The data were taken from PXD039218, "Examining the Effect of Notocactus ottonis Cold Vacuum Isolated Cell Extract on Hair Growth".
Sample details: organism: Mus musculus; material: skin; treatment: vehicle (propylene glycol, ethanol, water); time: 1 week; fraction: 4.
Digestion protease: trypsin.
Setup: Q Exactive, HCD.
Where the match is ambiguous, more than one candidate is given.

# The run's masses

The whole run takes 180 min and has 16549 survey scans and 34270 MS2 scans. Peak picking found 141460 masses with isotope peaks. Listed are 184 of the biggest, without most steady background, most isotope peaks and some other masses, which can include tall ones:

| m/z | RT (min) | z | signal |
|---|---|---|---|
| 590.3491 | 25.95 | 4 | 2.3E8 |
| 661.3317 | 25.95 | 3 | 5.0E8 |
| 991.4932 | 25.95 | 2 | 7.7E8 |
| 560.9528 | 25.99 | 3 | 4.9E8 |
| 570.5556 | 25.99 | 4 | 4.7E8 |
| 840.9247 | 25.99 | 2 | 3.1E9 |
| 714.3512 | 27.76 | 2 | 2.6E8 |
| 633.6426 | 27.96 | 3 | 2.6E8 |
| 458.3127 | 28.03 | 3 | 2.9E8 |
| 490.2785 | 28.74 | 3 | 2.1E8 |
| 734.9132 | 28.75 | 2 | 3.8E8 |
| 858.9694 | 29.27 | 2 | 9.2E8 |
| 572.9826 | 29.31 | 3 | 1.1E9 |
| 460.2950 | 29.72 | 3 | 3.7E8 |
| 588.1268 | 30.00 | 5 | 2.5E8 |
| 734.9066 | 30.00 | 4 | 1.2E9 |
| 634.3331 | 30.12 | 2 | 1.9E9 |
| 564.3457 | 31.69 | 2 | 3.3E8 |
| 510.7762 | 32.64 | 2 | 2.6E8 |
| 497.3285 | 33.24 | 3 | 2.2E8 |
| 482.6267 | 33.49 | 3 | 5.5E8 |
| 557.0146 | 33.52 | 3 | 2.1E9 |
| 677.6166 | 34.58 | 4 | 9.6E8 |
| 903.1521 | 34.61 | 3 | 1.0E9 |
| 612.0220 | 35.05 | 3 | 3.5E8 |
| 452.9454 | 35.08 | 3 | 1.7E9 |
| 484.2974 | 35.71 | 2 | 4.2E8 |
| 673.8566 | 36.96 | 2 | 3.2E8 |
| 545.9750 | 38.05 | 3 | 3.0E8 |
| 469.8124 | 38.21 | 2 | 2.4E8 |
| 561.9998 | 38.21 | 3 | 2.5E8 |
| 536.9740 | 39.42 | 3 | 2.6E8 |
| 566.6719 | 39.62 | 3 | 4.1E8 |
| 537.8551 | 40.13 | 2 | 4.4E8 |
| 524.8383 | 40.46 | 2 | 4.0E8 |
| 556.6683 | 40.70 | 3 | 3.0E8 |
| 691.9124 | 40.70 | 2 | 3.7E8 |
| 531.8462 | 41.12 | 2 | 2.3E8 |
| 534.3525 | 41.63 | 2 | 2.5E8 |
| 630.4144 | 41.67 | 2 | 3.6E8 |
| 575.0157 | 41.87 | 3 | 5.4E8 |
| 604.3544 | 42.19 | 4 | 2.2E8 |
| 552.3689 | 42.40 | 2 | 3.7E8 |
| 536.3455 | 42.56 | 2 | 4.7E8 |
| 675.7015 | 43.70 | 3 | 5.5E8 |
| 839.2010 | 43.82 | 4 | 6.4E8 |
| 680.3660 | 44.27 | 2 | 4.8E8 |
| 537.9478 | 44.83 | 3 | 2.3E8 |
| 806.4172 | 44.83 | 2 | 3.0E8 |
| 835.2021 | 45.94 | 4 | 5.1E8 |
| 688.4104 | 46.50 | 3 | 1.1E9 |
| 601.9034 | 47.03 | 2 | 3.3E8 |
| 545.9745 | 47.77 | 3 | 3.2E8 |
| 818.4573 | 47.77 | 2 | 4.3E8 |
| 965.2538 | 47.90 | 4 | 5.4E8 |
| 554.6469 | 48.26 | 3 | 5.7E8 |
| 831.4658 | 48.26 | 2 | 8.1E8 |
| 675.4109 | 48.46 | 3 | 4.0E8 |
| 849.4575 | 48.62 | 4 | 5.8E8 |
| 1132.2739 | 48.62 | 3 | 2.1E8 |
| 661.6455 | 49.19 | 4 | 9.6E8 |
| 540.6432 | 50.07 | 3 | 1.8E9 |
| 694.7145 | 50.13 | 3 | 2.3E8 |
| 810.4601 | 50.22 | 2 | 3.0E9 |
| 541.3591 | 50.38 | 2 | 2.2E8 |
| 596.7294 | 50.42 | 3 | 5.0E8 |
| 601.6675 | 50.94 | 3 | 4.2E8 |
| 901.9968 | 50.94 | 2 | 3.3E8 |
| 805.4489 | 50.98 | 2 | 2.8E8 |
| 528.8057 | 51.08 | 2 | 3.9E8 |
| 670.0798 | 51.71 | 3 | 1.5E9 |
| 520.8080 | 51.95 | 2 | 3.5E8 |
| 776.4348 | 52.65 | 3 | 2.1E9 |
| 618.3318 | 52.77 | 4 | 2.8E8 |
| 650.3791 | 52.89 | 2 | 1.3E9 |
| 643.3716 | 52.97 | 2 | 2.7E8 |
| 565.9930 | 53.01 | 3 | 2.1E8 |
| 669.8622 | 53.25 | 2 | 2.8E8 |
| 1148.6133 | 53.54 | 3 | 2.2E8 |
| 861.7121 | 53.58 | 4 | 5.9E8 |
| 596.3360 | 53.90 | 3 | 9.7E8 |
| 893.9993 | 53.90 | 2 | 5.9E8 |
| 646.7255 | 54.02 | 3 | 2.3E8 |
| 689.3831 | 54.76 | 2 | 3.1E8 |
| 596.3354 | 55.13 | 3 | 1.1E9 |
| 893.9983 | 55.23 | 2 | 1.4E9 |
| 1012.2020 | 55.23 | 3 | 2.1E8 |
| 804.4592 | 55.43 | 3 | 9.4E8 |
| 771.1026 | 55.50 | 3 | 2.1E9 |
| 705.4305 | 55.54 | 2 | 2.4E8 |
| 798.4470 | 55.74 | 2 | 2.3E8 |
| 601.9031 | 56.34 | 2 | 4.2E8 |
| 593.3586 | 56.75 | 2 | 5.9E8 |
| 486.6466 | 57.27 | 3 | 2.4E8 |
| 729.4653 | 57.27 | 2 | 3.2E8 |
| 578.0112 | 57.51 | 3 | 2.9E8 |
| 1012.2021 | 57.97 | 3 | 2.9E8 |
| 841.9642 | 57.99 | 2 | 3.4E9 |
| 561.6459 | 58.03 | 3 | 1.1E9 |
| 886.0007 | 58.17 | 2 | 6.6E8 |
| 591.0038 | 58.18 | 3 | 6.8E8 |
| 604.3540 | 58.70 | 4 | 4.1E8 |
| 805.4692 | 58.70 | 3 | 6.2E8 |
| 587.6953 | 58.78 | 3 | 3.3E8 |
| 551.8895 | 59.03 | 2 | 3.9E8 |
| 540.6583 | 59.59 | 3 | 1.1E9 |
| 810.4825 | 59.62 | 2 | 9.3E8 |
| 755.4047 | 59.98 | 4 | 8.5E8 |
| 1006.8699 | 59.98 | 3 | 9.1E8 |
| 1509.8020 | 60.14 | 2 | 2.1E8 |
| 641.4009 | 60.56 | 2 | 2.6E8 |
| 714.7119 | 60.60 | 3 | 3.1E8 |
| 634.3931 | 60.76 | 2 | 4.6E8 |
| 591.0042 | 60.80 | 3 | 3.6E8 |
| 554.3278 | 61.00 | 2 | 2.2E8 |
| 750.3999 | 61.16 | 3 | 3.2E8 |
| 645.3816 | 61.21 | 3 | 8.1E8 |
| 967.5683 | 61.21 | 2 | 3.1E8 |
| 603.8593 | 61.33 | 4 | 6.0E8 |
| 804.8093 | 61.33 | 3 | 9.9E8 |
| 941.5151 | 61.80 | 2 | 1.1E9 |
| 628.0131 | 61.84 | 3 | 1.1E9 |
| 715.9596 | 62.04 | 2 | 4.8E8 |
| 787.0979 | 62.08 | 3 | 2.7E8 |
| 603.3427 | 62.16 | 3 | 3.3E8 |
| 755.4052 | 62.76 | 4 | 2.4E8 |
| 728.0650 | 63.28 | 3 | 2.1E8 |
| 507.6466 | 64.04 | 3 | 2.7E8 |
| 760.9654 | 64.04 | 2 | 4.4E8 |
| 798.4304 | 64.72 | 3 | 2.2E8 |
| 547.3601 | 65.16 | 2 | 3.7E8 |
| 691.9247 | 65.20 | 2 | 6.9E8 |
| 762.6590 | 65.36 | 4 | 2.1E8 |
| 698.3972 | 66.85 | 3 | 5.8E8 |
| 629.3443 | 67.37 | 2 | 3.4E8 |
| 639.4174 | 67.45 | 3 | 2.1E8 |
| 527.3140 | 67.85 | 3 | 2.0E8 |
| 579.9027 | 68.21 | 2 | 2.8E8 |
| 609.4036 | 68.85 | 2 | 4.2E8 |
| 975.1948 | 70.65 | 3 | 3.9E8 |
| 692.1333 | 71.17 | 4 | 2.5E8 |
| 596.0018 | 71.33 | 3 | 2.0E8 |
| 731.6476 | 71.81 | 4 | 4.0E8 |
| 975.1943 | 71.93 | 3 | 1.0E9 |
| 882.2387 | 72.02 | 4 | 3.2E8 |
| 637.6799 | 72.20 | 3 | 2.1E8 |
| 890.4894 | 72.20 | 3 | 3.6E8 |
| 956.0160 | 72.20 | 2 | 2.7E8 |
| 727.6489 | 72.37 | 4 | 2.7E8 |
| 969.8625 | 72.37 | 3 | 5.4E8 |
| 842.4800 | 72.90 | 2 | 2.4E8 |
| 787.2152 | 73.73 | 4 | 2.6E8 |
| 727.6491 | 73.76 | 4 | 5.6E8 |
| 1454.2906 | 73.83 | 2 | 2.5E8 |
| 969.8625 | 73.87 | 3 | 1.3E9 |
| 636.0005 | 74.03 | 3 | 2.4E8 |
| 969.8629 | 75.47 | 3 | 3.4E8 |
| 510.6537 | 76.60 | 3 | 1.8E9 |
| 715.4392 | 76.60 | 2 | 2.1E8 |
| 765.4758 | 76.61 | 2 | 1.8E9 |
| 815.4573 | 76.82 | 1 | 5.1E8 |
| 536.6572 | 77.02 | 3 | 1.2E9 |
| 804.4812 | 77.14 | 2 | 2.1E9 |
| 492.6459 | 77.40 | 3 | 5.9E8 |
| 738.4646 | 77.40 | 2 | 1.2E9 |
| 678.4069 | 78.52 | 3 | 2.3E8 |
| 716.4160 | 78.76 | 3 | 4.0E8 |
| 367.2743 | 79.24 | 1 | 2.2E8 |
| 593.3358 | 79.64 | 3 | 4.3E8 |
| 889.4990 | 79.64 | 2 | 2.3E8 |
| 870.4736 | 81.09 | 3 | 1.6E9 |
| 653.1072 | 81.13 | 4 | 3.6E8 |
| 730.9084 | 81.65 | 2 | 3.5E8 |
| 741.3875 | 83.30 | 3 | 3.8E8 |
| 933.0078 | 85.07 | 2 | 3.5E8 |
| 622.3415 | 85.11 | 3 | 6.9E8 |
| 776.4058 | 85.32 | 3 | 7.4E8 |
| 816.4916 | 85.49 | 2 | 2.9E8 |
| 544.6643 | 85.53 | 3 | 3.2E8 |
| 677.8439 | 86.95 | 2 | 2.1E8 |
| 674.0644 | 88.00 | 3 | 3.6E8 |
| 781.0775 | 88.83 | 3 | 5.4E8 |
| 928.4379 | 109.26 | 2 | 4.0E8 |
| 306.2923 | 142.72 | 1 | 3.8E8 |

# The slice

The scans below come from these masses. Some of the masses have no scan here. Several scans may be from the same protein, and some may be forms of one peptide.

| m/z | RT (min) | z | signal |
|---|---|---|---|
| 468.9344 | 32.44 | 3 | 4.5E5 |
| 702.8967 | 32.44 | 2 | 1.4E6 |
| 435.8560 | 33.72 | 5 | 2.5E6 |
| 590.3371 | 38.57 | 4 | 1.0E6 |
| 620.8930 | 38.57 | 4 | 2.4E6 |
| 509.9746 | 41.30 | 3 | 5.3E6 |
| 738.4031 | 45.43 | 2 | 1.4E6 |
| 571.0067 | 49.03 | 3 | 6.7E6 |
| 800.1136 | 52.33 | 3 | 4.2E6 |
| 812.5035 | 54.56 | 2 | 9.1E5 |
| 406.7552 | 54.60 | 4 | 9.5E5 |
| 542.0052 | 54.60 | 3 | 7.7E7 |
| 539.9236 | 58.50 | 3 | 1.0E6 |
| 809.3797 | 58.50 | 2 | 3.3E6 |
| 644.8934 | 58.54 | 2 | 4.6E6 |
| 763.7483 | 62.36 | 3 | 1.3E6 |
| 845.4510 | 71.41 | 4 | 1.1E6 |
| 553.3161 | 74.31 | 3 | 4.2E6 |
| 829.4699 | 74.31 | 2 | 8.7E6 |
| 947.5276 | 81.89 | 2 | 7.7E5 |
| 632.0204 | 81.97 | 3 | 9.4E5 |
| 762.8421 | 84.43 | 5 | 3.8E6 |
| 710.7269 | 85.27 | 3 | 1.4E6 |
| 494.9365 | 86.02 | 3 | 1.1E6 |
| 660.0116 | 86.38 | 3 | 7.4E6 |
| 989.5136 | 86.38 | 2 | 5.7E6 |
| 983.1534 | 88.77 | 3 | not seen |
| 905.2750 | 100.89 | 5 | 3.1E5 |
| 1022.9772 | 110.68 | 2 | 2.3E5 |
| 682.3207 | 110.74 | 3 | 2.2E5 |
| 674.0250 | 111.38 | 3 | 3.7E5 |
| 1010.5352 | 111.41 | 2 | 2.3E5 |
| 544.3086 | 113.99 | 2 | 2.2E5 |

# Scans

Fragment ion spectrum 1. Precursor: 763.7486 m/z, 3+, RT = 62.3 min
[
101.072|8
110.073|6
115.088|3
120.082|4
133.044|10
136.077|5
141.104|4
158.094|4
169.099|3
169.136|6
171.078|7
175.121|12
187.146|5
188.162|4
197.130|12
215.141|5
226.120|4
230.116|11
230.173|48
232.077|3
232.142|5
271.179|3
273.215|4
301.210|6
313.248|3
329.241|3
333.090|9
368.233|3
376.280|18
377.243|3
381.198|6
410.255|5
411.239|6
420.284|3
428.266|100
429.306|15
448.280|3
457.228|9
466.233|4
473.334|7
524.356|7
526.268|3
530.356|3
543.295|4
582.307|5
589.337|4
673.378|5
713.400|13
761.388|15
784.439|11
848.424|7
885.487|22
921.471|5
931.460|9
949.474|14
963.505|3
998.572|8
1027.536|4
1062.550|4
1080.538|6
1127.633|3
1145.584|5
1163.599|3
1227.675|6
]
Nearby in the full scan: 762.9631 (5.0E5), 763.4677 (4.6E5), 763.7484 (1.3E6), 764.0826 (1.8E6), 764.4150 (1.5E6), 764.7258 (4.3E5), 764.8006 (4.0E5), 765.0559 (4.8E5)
Top hit: K(+229.16)AC(+57.02)GDSTLTQITAGLDPVGR (95%)
What each peak is: 101.072 Imm-Q, 133.044 Imm-C(cam), 158.094 y1-NH3, 169.136 int PV-CO, 175.121 y1, 187.146 int TL-CO, 197.130 int PV, 215.141 int TL, 230.116 int TQ, 230.173 tag ion, 232.077 int AC(+57.02), 232.142 y2, 333.090 int C(+57.02)GD, 381.198 b5^2, 410.255 y4-H2O, 411.239 y4-NH3, 428.266 y4, 429.306 b2, 466.233 b7-H2O^2, 526.268 y5-NH3, 543.295 y5, 582.307 b9^2, 589.337 b3, 713.400 y7, 761.388 b5, 784.439 y8, 848.424 b6, 885.487 y9, 921.471 a7, 931.460 b7-H2O, 949.474 b7, 998.572 y10, 1062.550 b8, 1145.584 b9-H2O, 1163.599 b9, 1227.675 y12

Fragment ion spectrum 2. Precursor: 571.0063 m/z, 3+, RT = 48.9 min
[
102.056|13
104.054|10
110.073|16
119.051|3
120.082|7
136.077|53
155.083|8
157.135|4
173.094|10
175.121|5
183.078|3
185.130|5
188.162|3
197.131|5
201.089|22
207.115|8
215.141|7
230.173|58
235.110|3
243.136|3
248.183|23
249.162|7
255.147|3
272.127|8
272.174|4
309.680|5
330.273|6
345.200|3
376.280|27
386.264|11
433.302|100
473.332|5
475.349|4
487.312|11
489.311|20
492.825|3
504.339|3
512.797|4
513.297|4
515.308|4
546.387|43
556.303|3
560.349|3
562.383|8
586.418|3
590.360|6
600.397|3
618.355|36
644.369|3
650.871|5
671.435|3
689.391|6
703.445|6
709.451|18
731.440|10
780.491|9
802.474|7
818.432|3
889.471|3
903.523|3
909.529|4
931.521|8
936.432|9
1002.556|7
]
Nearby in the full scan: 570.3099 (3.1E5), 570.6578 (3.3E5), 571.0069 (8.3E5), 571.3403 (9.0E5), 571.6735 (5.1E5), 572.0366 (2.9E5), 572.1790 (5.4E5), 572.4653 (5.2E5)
Top hit: MK(+229.16)EIAEAYLGK(+229.16) (99%)
What each peak is: 102.056 Imm-E, 104.054 Imm-M, 136.077 Imm-Y, 157.135 int IA-CO, 173.094 int AE-CO, 183.078 int AE-H2O, 185.130 int IA, 201.089 int AE, 207.115 int AY-CO, 215.141 int EI-CO, 230.173 tag ion, 235.110 int AY, 243.136 int EI, 272.127 int AEA, 309.680 b3^2, 376.280 y1, 433.302 y2, 487.312 int K(+229.16)E, 489.311 b2, 546.387 y3, 590.360 a3, 600.397 int K(+229.16)EI, 618.355 b3, 671.435 int K(+229.16)EIA, 703.445 a4, 709.451 y4, 731.440 b4, 780.491 y5, 802.474 b5, 903.523 a6, 909.529 y6, 931.521 b6, 1002.556 b7

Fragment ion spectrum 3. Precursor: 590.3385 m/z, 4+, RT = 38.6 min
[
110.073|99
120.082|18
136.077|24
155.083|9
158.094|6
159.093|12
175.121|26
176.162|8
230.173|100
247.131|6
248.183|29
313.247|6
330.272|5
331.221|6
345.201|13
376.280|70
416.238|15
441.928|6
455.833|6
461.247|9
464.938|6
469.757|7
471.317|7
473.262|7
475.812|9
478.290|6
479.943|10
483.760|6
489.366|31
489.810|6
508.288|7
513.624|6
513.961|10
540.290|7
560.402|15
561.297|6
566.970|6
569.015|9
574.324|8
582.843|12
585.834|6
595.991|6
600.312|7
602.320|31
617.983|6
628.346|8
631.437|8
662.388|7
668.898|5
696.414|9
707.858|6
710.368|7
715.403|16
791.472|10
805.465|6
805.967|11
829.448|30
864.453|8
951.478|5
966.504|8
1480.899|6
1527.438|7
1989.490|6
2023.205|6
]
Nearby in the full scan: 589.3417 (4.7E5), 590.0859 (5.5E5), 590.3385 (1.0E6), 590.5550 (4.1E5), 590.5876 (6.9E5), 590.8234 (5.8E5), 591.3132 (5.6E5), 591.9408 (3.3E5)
Top hit: (+229.16)-DAWLNHK(+229.16)NEC(+57.02)AAIK(+229.16) picked at isotope +1 (99%)
What each peak is: 110.073 Imm-H, 159.093 Imm-W, 230.173 tag ion, 345.201 b1, 376.280 y1, 416.238 b2, 441.928 b7^3, 479.943 b8^3, 483.760 b6^2, 489.366 y2, 560.402 y3, 574.324 a3, 585.834 precursor-NH3^4, 602.320 b3, 631.437 y4, 662.388 b7^2, 696.414 y8^2, 715.403 b4, 791.472 y5, 829.448 b5, 966.504 b6

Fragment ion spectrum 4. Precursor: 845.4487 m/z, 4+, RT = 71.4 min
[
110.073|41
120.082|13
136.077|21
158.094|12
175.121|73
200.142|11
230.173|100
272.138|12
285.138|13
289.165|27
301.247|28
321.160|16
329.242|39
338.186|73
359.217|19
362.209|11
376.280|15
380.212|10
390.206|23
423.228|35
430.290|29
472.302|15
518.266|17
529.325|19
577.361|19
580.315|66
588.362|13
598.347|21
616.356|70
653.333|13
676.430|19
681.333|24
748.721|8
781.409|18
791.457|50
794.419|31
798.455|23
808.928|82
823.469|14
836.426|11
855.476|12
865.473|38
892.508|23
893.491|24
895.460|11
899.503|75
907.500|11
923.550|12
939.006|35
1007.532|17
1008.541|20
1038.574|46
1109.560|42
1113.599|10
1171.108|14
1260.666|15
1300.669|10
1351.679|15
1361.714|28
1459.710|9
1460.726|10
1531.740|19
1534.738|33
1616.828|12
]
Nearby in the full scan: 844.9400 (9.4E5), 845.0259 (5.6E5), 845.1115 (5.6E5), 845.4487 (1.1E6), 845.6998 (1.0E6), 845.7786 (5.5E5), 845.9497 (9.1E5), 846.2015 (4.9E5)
Top hit: (+229.16)-EIGSPPLDPTEHFLPEEEK(+229.16)LTEQER (99%)
What each peak is: 110.073 Imm-H, 120.082 Imm-F, 158.094 y1-NH3, 175.121 y1, 230.173 tag ion, 359.217 b1, 423.228 int PPLD, 472.302 b2, 529.325 b3, 588.362 a4, 598.347 b4-H2O, 616.356 b4, 748.721 y16^3, 808.928 y11^2, 865.473 y12^2, 923.550 b7, 939.006 y13^2, 1007.532 y14^2, 1038.574 b8, 1171.108 y17^2
Further peaks fit a co-eluting peptide: (+229.16)-VTFVDTPGIIENR (2+), giving 289.165 y2, 430.290 b2, 577.361 b3, 676.430 b4, 791.457 b5, 798.455 y7, 892.508 b6, 899.503 y8, 1113.599 y10, 1260.666 y11, 1361.714 y12

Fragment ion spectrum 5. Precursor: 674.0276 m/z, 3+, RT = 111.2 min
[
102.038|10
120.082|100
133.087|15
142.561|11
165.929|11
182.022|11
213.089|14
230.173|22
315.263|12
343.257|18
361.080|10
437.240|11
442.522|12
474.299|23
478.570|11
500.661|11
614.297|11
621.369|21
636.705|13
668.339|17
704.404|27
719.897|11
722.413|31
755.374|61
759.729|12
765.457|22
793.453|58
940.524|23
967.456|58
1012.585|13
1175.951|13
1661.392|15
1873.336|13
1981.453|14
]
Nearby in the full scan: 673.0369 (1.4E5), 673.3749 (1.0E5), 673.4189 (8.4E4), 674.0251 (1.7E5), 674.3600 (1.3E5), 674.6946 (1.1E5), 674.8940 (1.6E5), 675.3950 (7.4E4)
Top hit: (+229.16)-LMFTAFLPDSTGSFTR (99%)
What each peak is: 120.082 Imm-F, 213.089 int PD, 230.173 tag ion, 315.263 a1, 343.257 b1, 474.299 b2, 621.369 b3, 668.339 y6, 704.404 b4-H2O, 722.413 b4, 755.374 y7, 765.457 a5, 793.453 b5, 940.524 b6, 967.456 y9

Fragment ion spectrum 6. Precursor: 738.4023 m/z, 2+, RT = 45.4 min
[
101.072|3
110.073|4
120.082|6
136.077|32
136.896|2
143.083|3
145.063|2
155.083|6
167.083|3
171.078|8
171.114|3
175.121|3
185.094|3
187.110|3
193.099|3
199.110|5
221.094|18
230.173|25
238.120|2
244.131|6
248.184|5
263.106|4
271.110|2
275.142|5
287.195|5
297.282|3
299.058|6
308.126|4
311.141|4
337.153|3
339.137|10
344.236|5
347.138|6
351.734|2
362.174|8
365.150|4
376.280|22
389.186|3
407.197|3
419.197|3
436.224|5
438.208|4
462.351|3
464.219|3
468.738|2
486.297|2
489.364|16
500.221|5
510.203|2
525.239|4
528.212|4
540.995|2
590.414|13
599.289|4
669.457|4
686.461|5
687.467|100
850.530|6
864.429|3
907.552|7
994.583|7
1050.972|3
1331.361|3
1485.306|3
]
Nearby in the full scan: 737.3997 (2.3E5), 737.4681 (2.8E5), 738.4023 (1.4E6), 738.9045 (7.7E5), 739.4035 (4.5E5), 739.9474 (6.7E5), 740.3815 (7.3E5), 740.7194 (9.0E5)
Top hit: no reliable match

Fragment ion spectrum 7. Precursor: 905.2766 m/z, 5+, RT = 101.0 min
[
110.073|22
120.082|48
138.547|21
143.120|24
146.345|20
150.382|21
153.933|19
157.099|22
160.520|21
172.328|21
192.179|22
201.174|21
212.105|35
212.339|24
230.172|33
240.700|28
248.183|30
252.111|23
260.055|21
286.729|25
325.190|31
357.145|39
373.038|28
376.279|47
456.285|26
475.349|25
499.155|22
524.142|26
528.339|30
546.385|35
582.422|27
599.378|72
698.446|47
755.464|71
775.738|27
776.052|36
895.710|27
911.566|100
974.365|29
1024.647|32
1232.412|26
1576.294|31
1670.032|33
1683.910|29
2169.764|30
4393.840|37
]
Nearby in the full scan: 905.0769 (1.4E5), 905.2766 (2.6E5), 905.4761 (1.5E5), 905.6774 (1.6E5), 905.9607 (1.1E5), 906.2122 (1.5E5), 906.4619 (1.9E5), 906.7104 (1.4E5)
Top hit: (+229.16)-GLQAVGVGIFPNLGLVNHDC(+57.02)WPNC(+57.02)TVIFNN(+0.98)GNHEAVK(+229.16) picked at isotope +2 (30%) / (+229.16)-GLQAVGVGIFPNLGLVN(+0.98)HDC(+57.02)WPNC(+57.02)TVIFNNGNHEAVK(+229.16) picked at isotope +2 (15%) / (+229.16)-GLQAVGVGIFPN(+0.98)LGLVNHDC(+57.02)WPNC(+57.02)TVIFNNGNHEAVK(+229.16) picked at isotope +2 (15%) / (+229.16)-GLQAVGVGIFPNLGLVNHDC(+57.02)WPN(+0.98)C(+57.02)TVIFNNGNHEAVK(+229.16) picked at isotope +2 (10%)
What each peak is (best match): 110.073 Imm-H, 120.082 Imm-F, 230.172 tag ion, 325.190 int PNL, 376.279 y1, 475.349 y2, 528.339 b3, 546.385 y3, 599.378 b4, 698.446 b5, 755.464 b6, 911.566 b8, 1024.647 b9

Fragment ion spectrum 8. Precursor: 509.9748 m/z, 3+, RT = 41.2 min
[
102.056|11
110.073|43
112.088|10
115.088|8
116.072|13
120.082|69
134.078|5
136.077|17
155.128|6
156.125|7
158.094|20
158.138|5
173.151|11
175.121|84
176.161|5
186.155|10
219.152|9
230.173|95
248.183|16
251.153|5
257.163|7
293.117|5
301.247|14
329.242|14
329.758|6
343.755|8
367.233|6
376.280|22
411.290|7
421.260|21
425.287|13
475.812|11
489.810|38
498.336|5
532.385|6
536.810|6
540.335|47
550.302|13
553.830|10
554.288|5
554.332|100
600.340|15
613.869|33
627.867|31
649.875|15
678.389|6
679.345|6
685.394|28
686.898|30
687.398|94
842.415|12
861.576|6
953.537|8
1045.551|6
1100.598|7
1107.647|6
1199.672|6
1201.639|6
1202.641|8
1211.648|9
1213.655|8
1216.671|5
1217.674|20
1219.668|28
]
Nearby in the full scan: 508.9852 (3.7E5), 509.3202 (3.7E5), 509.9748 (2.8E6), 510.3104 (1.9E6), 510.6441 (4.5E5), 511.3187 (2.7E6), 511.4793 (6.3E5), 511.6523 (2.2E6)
Top hit: (+229.16)-VK(+229.16)YEEFVR (99%)
What each peak is: 102.056 Imm-E, 112.088 Imm-R-NH3, 120.082 Imm-F, 136.077 Imm-Y, 158.094 y1-NH3, 175.121 y1, 230.173 tag ion, 257.163 y2-NH3, 293.117 int YE, 301.247 a1, 329.242 b1, 343.755 b2^2, 421.260 y3, 425.287 b3^2, 489.810 b4^2, 550.302 y4, 554.332 b5^2, 600.340 y7^2, 627.867 b6^2, 679.345 y5, 842.415 y6, 1107.647 b5, 1199.672 y7

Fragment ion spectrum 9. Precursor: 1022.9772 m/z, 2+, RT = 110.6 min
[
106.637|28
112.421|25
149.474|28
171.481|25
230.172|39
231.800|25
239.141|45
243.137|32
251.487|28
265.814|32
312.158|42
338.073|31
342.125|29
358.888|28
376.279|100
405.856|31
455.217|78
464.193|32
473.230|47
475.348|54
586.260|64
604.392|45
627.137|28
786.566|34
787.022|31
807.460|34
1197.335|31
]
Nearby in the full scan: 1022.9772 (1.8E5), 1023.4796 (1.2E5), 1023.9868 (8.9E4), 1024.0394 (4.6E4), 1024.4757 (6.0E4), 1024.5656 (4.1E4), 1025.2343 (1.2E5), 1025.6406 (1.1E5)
Top hit: (+42.01)-TLESMMAC(+57.02)C(+57.02)LSDEVK(+229.16) (90%)
What each peak is: 230.172 tag ion, 239.141 b2-H2O, 376.279 y1, 455.217 b4-H2O, 473.230 b4, 475.348 y2, 586.260 b5-H2O, 604.392 y3

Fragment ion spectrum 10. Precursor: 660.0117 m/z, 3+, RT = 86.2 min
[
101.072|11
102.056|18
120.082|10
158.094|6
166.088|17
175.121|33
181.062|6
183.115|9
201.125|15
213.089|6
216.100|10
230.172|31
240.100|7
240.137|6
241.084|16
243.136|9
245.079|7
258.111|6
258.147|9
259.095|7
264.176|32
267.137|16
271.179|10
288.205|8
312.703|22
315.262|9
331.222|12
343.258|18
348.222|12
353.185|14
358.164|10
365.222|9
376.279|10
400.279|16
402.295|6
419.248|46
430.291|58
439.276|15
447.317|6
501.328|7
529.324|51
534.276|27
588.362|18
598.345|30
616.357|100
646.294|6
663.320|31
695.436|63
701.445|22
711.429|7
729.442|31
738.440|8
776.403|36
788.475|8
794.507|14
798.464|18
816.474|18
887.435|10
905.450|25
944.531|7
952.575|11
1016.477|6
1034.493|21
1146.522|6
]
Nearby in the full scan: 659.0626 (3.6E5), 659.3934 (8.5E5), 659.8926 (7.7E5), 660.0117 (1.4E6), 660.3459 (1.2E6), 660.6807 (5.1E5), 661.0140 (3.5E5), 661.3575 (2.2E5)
Top hit: (+229.16)-LGESLSQEELEDMIR (99%)
What each peak is: 101.072 Imm-Q, 102.056 Imm-E, 158.094 y1-NH3, 175.121 y1, 183.115 int SL-H2O, 201.125 int SL, 216.100 int SQ, 230.172 tag ion, 240.100 int QE-H2O, 241.084 int EE-H2O, 243.136 int EL, 245.079 int ED, 258.111 int QE, 259.095 int EE, 271.179 y2-NH3, 288.205 y2, 315.262 a1, 343.258 b1, 358.164 int LED, 400.279 b2, 419.248 y3, 501.328 a3, 529.324 b3, 534.276 y4, 588.362 a4, 598.345 b4-H2O, 616.357 b4, 646.294 y5-NH3, 663.320 y5, 701.445 a5, 711.429 b5-H2O, 729.442 b5, 776.403 y6, 788.475 a6, 798.464 b6-H2O, 816.474 b6, 887.435 y7-H2O, 905.450 y7, 944.531 b7, 1016.477 y8-H2O, 1034.493 y8

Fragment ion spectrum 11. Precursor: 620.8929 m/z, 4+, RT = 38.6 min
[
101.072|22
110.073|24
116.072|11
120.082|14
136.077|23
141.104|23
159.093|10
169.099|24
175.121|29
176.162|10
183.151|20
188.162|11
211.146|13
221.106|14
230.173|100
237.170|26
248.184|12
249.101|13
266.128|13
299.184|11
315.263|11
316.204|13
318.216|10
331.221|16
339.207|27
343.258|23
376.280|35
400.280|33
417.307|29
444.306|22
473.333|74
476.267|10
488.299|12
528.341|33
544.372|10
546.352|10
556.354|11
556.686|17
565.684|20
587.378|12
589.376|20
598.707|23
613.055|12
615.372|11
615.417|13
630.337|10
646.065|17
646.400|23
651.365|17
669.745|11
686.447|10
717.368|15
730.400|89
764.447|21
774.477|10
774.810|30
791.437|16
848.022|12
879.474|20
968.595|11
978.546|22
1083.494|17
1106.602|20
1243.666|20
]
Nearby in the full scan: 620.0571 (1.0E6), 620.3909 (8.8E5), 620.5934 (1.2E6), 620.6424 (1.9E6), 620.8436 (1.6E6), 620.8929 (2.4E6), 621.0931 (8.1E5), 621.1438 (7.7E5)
Top hit: (+229.16)-TIPITREEK(+229.16)PAVAAAPK(+229.16) picked at isotope +1 (90%)
What each peak is: 230.173 tag ion, 237.170 y2^2, 331.221 b1, 339.207 int PAVA, 376.280 y1, 444.306 b2, 473.333 y2, 544.372 y3, 565.684 b11^3, 598.707 b12^3, 646.065 b14^3, 646.400 b14^3 M+1, 669.745 b15^3, 686.447 y5, 848.022 b11^2, 968.595 b14^2

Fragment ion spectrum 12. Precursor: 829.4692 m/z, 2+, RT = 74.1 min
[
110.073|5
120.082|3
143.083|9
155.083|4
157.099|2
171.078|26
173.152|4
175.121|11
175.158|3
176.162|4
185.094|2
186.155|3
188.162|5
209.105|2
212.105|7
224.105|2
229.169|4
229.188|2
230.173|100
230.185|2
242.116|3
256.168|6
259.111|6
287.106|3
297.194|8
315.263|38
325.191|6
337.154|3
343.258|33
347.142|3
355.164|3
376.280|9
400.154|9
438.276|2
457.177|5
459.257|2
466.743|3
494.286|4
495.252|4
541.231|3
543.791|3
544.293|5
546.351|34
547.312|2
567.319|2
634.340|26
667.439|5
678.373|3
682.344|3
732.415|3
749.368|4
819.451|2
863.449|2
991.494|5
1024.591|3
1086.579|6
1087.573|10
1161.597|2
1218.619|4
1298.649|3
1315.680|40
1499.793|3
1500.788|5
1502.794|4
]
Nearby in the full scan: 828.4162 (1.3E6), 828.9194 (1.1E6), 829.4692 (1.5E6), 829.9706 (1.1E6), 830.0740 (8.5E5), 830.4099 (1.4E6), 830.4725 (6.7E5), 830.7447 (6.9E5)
Top hit: (+229.16)-IPGGIIEDSC(+57.02)VLR (99%)
What each peak is: 175.121 y1, 212.105 int PGG, 230.173 tag ion, 315.263 a1, 325.191 int PGGI, 343.258 b1, 347.142 int SC(+57.02)V, 438.276 int PGGII, 543.791 y9-H2O^2, 547.312 y4, 567.319 int PGGIIE, 634.340 y5, 667.439 b5, 749.368 y6, 991.494 y8, 1024.591 b8, 1086.579 y9-H2O, 1161.597 y10, 1218.619 y11, 1298.649 y12-NH3, 1315.680 y12

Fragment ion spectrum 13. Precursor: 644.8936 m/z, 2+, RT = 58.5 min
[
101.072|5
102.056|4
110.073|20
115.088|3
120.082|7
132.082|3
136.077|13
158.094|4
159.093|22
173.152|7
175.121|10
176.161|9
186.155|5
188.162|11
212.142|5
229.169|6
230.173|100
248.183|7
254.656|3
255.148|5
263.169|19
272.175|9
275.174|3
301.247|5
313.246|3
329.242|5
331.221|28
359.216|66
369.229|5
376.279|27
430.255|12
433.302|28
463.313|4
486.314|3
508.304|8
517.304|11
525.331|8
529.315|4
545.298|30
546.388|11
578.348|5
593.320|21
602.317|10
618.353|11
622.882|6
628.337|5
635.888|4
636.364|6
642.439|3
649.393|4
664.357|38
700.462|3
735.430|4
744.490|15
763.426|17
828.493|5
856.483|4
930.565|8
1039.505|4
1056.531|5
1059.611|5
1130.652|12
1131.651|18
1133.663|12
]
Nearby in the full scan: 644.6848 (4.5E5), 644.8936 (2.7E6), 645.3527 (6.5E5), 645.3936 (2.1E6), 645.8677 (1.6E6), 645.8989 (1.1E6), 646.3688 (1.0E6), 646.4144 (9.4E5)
Top hit: (+229.16)-EWTPLGK(+229.16) (95%)
What each peak is: 102.056 Imm-E, 159.093 Imm-W, 230.173 tag ion, 331.221 a1, 359.216 b1, 376.279 y1, 433.302 y2, 517.304 a2, 545.298 b2, 546.388 y3, 618.353 a3, 628.337 b3-H2O, 635.888 precursor-H2O^2, 744.490 y5, 828.493 a5, 856.483 b5, 930.565 y6
Further peaks fit a co-eluting peptide: (+229.16)-EAYAVLSWEEPRPR (3+), giving 175.121 y1, 272.175 y2, 430.255 b2, 525.331 y4, 593.320 b3, 664.357 b4, 763.426 b5, 1056.531 y8

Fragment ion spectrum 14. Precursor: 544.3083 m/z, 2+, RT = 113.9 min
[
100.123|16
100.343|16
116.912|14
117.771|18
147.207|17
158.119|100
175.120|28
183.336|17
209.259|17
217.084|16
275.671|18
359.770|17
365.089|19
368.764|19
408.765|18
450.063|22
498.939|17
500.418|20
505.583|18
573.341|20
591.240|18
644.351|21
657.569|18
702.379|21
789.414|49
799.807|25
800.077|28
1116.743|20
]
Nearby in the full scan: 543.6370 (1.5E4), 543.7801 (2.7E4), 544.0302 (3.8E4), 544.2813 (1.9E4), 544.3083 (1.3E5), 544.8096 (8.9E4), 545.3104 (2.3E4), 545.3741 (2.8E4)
Top hit: unidentified

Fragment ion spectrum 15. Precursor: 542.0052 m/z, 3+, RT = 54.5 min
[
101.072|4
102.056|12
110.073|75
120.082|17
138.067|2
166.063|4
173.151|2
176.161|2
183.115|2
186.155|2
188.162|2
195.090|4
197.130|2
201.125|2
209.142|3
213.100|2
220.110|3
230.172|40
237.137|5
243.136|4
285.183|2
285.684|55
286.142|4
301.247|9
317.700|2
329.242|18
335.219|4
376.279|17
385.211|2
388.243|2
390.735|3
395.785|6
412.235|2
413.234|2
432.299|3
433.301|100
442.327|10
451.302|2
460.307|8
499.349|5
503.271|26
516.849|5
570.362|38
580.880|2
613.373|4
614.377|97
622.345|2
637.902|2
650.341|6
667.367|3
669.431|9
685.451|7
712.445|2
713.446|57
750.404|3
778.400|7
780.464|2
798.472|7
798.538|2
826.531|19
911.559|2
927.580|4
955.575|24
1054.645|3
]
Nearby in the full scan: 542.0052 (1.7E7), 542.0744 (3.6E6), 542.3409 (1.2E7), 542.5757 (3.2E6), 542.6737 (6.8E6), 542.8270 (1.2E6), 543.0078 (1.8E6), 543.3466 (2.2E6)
Top hit: (+229.16)-VLGDVIEVHGK(+229.16) (99%)
What each peak is: 102.056 Imm-E, 110.073 Imm-H, 195.090 int HG, 209.142 int VH-CO, 230.172 tag ion, 237.137 int VH, 243.136 int IE, 285.684 y3^2, 286.142 int LGD, 301.247 a1, 329.242 b1, 335.219 y4^2, 376.279 y1, 385.211 int LGDV, 390.735 y5-H2O^2, 433.301 y2, 442.327 b2, 499.349 b3, 570.362 y3, 614.377 b4, 669.431 y4, 685.451 a5, 713.446 b5, 780.464 y5-H2O, 798.472 y5, 798.538 a6, 826.531 b6, 911.559 y6, 927.580 a7, 955.575 b7, 1054.645 b8

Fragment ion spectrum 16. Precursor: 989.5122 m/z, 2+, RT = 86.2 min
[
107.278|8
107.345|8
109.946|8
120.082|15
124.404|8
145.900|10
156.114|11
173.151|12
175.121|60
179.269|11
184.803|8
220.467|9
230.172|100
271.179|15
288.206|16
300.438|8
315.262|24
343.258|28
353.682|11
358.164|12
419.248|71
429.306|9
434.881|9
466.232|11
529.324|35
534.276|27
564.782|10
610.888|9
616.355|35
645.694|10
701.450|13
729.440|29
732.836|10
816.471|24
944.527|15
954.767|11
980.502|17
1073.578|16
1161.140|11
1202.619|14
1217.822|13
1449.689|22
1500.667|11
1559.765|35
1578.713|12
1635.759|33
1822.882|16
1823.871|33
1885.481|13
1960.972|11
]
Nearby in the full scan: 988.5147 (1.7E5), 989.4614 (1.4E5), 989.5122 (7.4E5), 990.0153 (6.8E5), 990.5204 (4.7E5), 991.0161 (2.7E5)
The same neutral mass as scan 10, at another charge and at about the same time. Shared peaks include scan 10's b4, b5, b6, b7, y1, y2, y3 and y4.
Top hit: (+229.16)-LGESLSQEELEDMIR (99%)
What each peak is: 175.121 y1, 230.172 tag ion, 271.179 y2-NH3, 288.206 y2, 315.262 a1, 343.258 b1, 358.164 int LED, 419.248 y3, 529.324 b3, 534.276 y4, 616.355 b4, 701.450 a5, 729.440 b5, 816.471 b6, 944.527 b7, 980.502 precursor-H2O^2, 1073.578 b8, 1202.619 b9, 1449.689 y12, 1559.765 b12, 1635.759 y14

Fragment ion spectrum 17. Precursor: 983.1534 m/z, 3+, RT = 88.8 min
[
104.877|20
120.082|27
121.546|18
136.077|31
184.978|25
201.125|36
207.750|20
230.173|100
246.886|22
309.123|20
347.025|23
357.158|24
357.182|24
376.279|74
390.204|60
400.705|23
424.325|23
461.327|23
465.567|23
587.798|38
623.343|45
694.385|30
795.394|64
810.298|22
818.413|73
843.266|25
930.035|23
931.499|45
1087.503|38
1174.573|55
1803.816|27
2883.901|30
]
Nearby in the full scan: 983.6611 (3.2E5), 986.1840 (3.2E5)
Top hit: (+229.16)-C(+57.02)PPSFLQDIESQEVYEGDSC(+57.02)K(+229.16) picked at isotope +1 (90%)
What each peak is: 120.082 Imm-F, 136.077 Imm-Y, 230.173 tag ion, 357.182 int LQD, 376.279 y1, 390.204 b1, 623.343 y3, 795.394 y5, 818.413 b5, 931.499 b6, 1087.503 y7

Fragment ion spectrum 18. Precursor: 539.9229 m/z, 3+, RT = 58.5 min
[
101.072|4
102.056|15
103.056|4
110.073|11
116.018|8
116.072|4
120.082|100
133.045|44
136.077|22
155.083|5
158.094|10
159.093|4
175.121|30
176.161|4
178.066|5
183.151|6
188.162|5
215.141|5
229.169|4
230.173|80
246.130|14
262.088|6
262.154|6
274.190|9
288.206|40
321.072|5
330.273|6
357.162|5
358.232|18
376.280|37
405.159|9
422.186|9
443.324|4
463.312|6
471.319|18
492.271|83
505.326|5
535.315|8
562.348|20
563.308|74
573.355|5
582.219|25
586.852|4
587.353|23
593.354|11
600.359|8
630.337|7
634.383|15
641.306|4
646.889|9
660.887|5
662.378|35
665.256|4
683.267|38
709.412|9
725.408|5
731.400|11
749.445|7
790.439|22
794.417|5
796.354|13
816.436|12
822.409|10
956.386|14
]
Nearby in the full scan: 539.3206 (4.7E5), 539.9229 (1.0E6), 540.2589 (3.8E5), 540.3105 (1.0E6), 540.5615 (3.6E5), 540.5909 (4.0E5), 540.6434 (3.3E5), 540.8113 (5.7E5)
Top hit: (+229.16)-FDAVC(+57.02)LTC(+57.02)C(+57.02)SR (99%)
What each peak is: 120.082 Imm-F, 133.045 Imm-C(cam), 158.094 y1-NH3, 175.121 y1, 215.141 int LT, 230.173 tag ion, 262.088 int TC(+57.02), 262.154 y2, 321.072 int C(+57.02)C(+57.02), 405.159 y3-NH3, 422.186 y3, 492.271 b2, 535.315 a3, 563.308 b3, 582.219 y4, 634.383 a4, 662.378 b4, 665.256 y5-H2O, 683.267 y5, 794.417 a5, 796.354 y6, 822.409 b5, 956.386 y7

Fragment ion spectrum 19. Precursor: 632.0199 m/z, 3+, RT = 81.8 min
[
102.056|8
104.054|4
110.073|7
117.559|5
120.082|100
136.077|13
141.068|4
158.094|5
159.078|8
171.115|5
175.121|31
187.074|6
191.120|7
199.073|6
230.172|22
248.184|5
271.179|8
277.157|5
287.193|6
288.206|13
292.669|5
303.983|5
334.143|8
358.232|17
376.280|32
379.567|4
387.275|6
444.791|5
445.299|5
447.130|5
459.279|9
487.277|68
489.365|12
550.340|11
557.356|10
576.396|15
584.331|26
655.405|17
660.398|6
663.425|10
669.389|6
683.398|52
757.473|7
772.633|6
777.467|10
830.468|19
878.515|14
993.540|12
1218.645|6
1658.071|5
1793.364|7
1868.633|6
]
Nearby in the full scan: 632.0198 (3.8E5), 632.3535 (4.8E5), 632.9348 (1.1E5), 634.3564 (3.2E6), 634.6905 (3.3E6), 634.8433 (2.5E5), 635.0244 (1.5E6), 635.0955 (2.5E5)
Top hit: (+229.16)-QEPVFADTNLYVLR (99%)
What each peak is: 102.056 Imm-E, 120.082 Imm-F, 136.077 Imm-Y, 158.094 y1-NH3, 159.078 int AD-CO, 175.121 y1, 187.074 int AD, 230.172 tag ion, 271.179 y2-NH3, 277.157 int LY, 288.206 y2, 334.143 int FAD, 358.232 b1, 387.275 y3, 459.279 a2, 487.277 b2, 550.340 y4, 584.331 b3, 655.405 a4, 663.425 y5, 683.398 b4, 777.467 y6, 830.468 b5, 878.515 y7, 993.540 y8

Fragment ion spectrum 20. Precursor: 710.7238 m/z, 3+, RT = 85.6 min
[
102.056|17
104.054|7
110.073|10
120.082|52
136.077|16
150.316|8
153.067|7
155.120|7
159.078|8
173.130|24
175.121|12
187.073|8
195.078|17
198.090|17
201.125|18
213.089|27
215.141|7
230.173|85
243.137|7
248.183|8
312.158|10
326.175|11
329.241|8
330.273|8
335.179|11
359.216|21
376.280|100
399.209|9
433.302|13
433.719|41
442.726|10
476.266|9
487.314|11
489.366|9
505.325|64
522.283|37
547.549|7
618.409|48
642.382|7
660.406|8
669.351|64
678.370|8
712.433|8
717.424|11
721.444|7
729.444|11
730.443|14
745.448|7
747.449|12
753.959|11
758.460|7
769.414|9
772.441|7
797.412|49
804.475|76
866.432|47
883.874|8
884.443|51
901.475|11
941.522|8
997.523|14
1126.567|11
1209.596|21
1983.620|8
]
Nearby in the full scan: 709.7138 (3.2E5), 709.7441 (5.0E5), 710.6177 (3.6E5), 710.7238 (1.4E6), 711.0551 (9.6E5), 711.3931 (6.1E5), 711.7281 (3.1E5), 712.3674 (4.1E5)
Top hit: (+229.16)-EYFQSLETVGELEK(+229.16) (99%)
What each peak is: 102.056 Imm-E, 120.082 Imm-F, 136.077 Imm-Y, 159.078 int GE-CO, 173.130 int SL-CO, 187.073 int GE, 201.125 int SL, 215.141 int LE-CO, 230.173 tag ion, 243.137 int LE, 359.216 b1, 376.280 y1, 487.314 y2-H2O, 505.325 y2, 522.283 b2, 618.409 y3, 669.351 b3, 729.444 y4-H2O, 747.449 y4, 769.414 a4, 797.412 b4, 804.475 y5, 866.432 b5-H2O, 884.443 b5, 997.523 b6, 1126.567 b7

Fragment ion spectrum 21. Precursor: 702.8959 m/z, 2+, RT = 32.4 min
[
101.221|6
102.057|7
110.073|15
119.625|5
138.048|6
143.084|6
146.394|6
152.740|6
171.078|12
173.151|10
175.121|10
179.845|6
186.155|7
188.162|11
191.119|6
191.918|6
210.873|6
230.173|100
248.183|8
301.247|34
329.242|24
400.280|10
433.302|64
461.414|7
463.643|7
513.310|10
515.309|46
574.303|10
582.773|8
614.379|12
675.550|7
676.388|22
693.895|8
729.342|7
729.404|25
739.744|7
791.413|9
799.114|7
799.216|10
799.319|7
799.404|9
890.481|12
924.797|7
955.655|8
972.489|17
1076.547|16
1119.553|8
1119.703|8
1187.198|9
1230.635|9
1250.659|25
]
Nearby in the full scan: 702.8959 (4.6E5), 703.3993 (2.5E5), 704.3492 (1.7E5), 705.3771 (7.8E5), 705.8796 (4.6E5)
Top hit: (+229.16)-VADVDQDGK(+229.16) (99%)
What each peak is: 230.173 tag ion, 301.247 a1, 329.242 b1, 400.280 b2, 433.302 y2, 515.309 b3, 614.379 b4, 676.388 y4, 693.895 precursor-H2O^2, 729.404 b5, 791.413 y5, 890.481 y6, 972.489 b7, 1076.547 y8

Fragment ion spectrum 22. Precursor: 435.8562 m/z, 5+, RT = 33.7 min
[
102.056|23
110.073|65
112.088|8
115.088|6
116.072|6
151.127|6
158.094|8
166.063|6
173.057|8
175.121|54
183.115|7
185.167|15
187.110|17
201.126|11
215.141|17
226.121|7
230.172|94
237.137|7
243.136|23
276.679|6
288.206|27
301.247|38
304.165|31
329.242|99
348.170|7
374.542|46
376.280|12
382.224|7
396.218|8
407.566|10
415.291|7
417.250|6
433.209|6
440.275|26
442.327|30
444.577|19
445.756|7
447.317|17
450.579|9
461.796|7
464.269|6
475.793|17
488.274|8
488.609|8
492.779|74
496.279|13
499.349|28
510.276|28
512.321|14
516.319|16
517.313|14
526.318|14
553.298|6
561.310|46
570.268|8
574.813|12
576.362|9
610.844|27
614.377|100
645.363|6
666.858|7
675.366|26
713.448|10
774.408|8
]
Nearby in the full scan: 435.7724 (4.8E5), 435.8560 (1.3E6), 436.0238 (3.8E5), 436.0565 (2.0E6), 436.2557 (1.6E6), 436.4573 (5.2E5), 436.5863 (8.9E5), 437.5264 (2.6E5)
Compared with scan 15, the neutral mass is about 551.25 Da heavier. The peaks in common include scan 15's b1, b2, b3, b4 and b5. Moved by the same mass, divided by the ion's charge: scan 15's y3^2 to 561.310 (y7^2 here), y4^2 to 610.844 (y8^2 here).
Top hit: (+229.16)-VLGDVIEVHGK(+229.16)HEER (99%)
What each peak is: 102.056 Imm-E, 110.073 Imm-H, 112.088 Imm-R-NH3, 158.094 y1-NH3, 173.057 int GD, 175.121 y1, 215.141 int IE-CO, 230.172 tag ion, 237.137 int VH, 243.136 int IE, 301.247 a1, 304.165 y2, 329.242 b1, 374.542 y7^3, 407.566 y8^3, 415.291 int GK(+229.16), 433.209 y3, 442.327 b2, 450.579 y9^3, 464.269 y5^2, 488.274 y10^3, 488.609 y10^3 M+1, 492.779 y6^2, 499.349 b3, 561.310 y7^2, 570.268 y4, 610.844 y8^2, 614.377 b4, 666.858 y9-NH3^2, 675.366 y9^2, 713.448 b5

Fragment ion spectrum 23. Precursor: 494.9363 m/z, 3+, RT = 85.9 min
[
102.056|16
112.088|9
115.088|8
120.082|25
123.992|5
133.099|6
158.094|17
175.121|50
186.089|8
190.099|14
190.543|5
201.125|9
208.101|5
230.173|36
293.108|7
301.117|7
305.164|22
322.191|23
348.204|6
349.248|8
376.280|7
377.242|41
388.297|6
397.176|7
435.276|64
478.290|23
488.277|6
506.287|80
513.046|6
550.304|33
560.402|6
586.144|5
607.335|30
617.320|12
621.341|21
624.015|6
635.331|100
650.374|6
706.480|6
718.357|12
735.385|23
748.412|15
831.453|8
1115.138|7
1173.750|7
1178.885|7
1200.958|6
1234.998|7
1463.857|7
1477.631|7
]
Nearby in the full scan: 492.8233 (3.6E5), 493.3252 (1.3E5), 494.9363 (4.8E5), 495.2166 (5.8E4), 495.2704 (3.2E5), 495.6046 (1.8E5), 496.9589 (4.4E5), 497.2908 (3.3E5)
Top hit: (+229.16)-FEELNADLFR (99%)
What each peak is: 102.056 Imm-E, 112.088 Imm-R-NH3, 120.082 Imm-F, 158.094 y1-NH3, 175.121 y1, 186.089 int NA, 230.173 tag ion, 301.117 int NAD, 305.164 y2-NH3, 322.191 y2, 349.248 a1, 377.242 b1, 435.276 y3, 478.290 a2, 488.277 b2-H2O, 506.287 b2, 550.304 y4, 607.335 a3, 617.320 b3-H2O, 621.341 y5, 635.331 b3, 718.357 y6-NH3, 735.385 y6, 748.412 b4

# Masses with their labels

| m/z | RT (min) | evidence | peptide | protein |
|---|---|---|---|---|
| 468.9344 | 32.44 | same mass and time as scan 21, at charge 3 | (+229.16)-VADVDQDGK(+229.16) | Calm4 |
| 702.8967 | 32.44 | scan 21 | (+229.16)-VADVDQDGK(+229.16) | Calm4 |
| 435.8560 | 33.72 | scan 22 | (+229.16)-VLGDVIEVHGK(+229.16)HEER | Cryab |
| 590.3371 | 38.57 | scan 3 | (+229.16)-DAWLNHK(+229.16)NEC(+57.02)AAIK(+229.16) picked at isotope +1 | Smyd1 |
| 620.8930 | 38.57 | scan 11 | (+229.16)-TIPITREEK(+229.16)PAVAAAPK(+229.16) picked at isotope +1 | Cryab |
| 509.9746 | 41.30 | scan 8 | (+229.16)-VK(+229.16)YEEFVR | Calm4 |
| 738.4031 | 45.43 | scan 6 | unknown | - |
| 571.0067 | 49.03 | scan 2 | MK(+229.16)EIAEAYLGK(+229.16) | Hspa8 |
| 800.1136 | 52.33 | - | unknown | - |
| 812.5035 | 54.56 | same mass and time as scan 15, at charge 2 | (+229.16)-VLGDVIEVHGK(+229.16) | Cryab |
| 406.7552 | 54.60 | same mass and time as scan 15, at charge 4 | (+229.16)-VLGDVIEVHGK(+229.16) | Cryab |
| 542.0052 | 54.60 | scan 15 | (+229.16)-VLGDVIEVHGK(+229.16) | Cryab |
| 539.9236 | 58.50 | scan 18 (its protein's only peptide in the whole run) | (+229.16)-FDAVC(+57.02)LTC(+57.02)C(+57.02)SR | Sae1 (rests on one peptide) |
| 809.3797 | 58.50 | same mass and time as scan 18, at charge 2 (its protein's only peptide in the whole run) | (+229.16)-FDAVC(+57.02)LTC(+57.02)C(+57.02)SR | Sae1 (rests on one peptide) |
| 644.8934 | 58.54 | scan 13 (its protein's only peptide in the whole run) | (+229.16)-EWTPLGK(+229.16) | Ap3b1 (rests on one peptide) |
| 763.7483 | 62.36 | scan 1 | K(+229.16)AC(+57.02)GDSTLTQITAGLDPVGR | Gnb2 |
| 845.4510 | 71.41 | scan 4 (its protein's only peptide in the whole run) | (+229.16)-EIGSPPLDPTEHFLPEEEK(+229.16)LTEQER | Kifbp (rests on one peptide) |
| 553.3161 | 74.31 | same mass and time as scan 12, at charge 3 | (+229.16)-IPGGIIEDSC(+57.02)VLR | Cct3 |
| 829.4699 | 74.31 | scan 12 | (+229.16)-IPGGIIEDSC(+57.02)VLR | Cct3 |
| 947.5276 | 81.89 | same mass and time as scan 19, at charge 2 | (+229.16)-QEPVFADTNLYVLR | Smyd1 |
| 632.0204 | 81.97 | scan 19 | (+229.16)-QEPVFADTNLYVLR | Smyd1 |
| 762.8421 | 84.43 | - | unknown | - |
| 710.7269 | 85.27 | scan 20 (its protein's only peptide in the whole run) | (+229.16)-EYFQSLETVGELEK(+229.16) | Ttn (rests on one peptide) |
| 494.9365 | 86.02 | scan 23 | (+229.16)-FEELNADLFR | Hspa8 (or a close relative) |
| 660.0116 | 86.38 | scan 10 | (+229.16)-LGESLSQEELEDMIR | Calm4 |
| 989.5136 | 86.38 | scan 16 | (+229.16)-LGESLSQEELEDMIR | Calm4 |
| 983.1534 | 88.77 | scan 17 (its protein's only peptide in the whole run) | (+229.16)-C(+57.02)PPSFLQDIESQEVYEGDSC(+57.02)K(+229.16) picked at isotope +1 | Ttn (rests on one peptide) |
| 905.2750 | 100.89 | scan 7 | (+229.16)-GLQAVGVGIFPNLGLVNHDC(+57.02)WPNC(+57.02)TVIFNN(+0.98)GNHEAVK(+229.16) picked at isotope +2 (only a guess) | Smyd1, if the peptide is right |
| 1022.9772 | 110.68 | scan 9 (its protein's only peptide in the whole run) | (+42.01)-TLESMMAC(+57.02)C(+57.02)LSDEVK(+229.16) | Gna11 (rests on one peptide) |
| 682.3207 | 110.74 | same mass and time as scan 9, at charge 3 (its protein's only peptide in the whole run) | (+42.01)-TLESMMAC(+57.02)C(+57.02)LSDEVK(+229.16) | Gna11 (rests on one peptide) |
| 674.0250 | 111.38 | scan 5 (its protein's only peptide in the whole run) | (+229.16)-LMFTAFLPDSTGSFTR | Nfkb1 (rests on one peptide) |
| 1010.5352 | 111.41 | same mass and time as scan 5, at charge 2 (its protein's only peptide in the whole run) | (+229.16)-LMFTAFLPDSTGSFTR | Nfkb1 (rests on one peptide) |
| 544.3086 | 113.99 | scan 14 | unknown | - |

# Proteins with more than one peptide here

- Scans 2 and 23: 2 peptides of Heat shock cognate 71 kDa protein (Hspa8, P63017, Mus musculus). These scans cover residues 127-137 and 302-311 of its 646 residues. 1 of the peptides could also come from a close relative.
- Scans 3 and 19: 2 peptides of Histone-lysine N-methyltransferase Smyd1 (Smyd1, P97443, Mus musculus). These scans cover residues 81-94 and 339-352 of its 490 residues. Scan 7 may belong here too.
- Scans 8, 10, 16 and 21: 3 peptides of Calmodulin-4 (Calm4, Q9JM83, Mus musculus). These scans cover residues 112-143 of its 148 residues.
- Scans 11, 15 and 22: 3 peptides of Alpha-crystallin B chain (Cryab, P23927, Mus musculus). These scans cover residues 93-107 and 158-174 of its 175 residues.
- Scans 17 and 20: 2 peptides of Isoform 3 of Titin (Ttn, A2ASS6-3, Mus musculus). These scans cover residues 3901-3921 and 4263-4276 of its 5508 residues.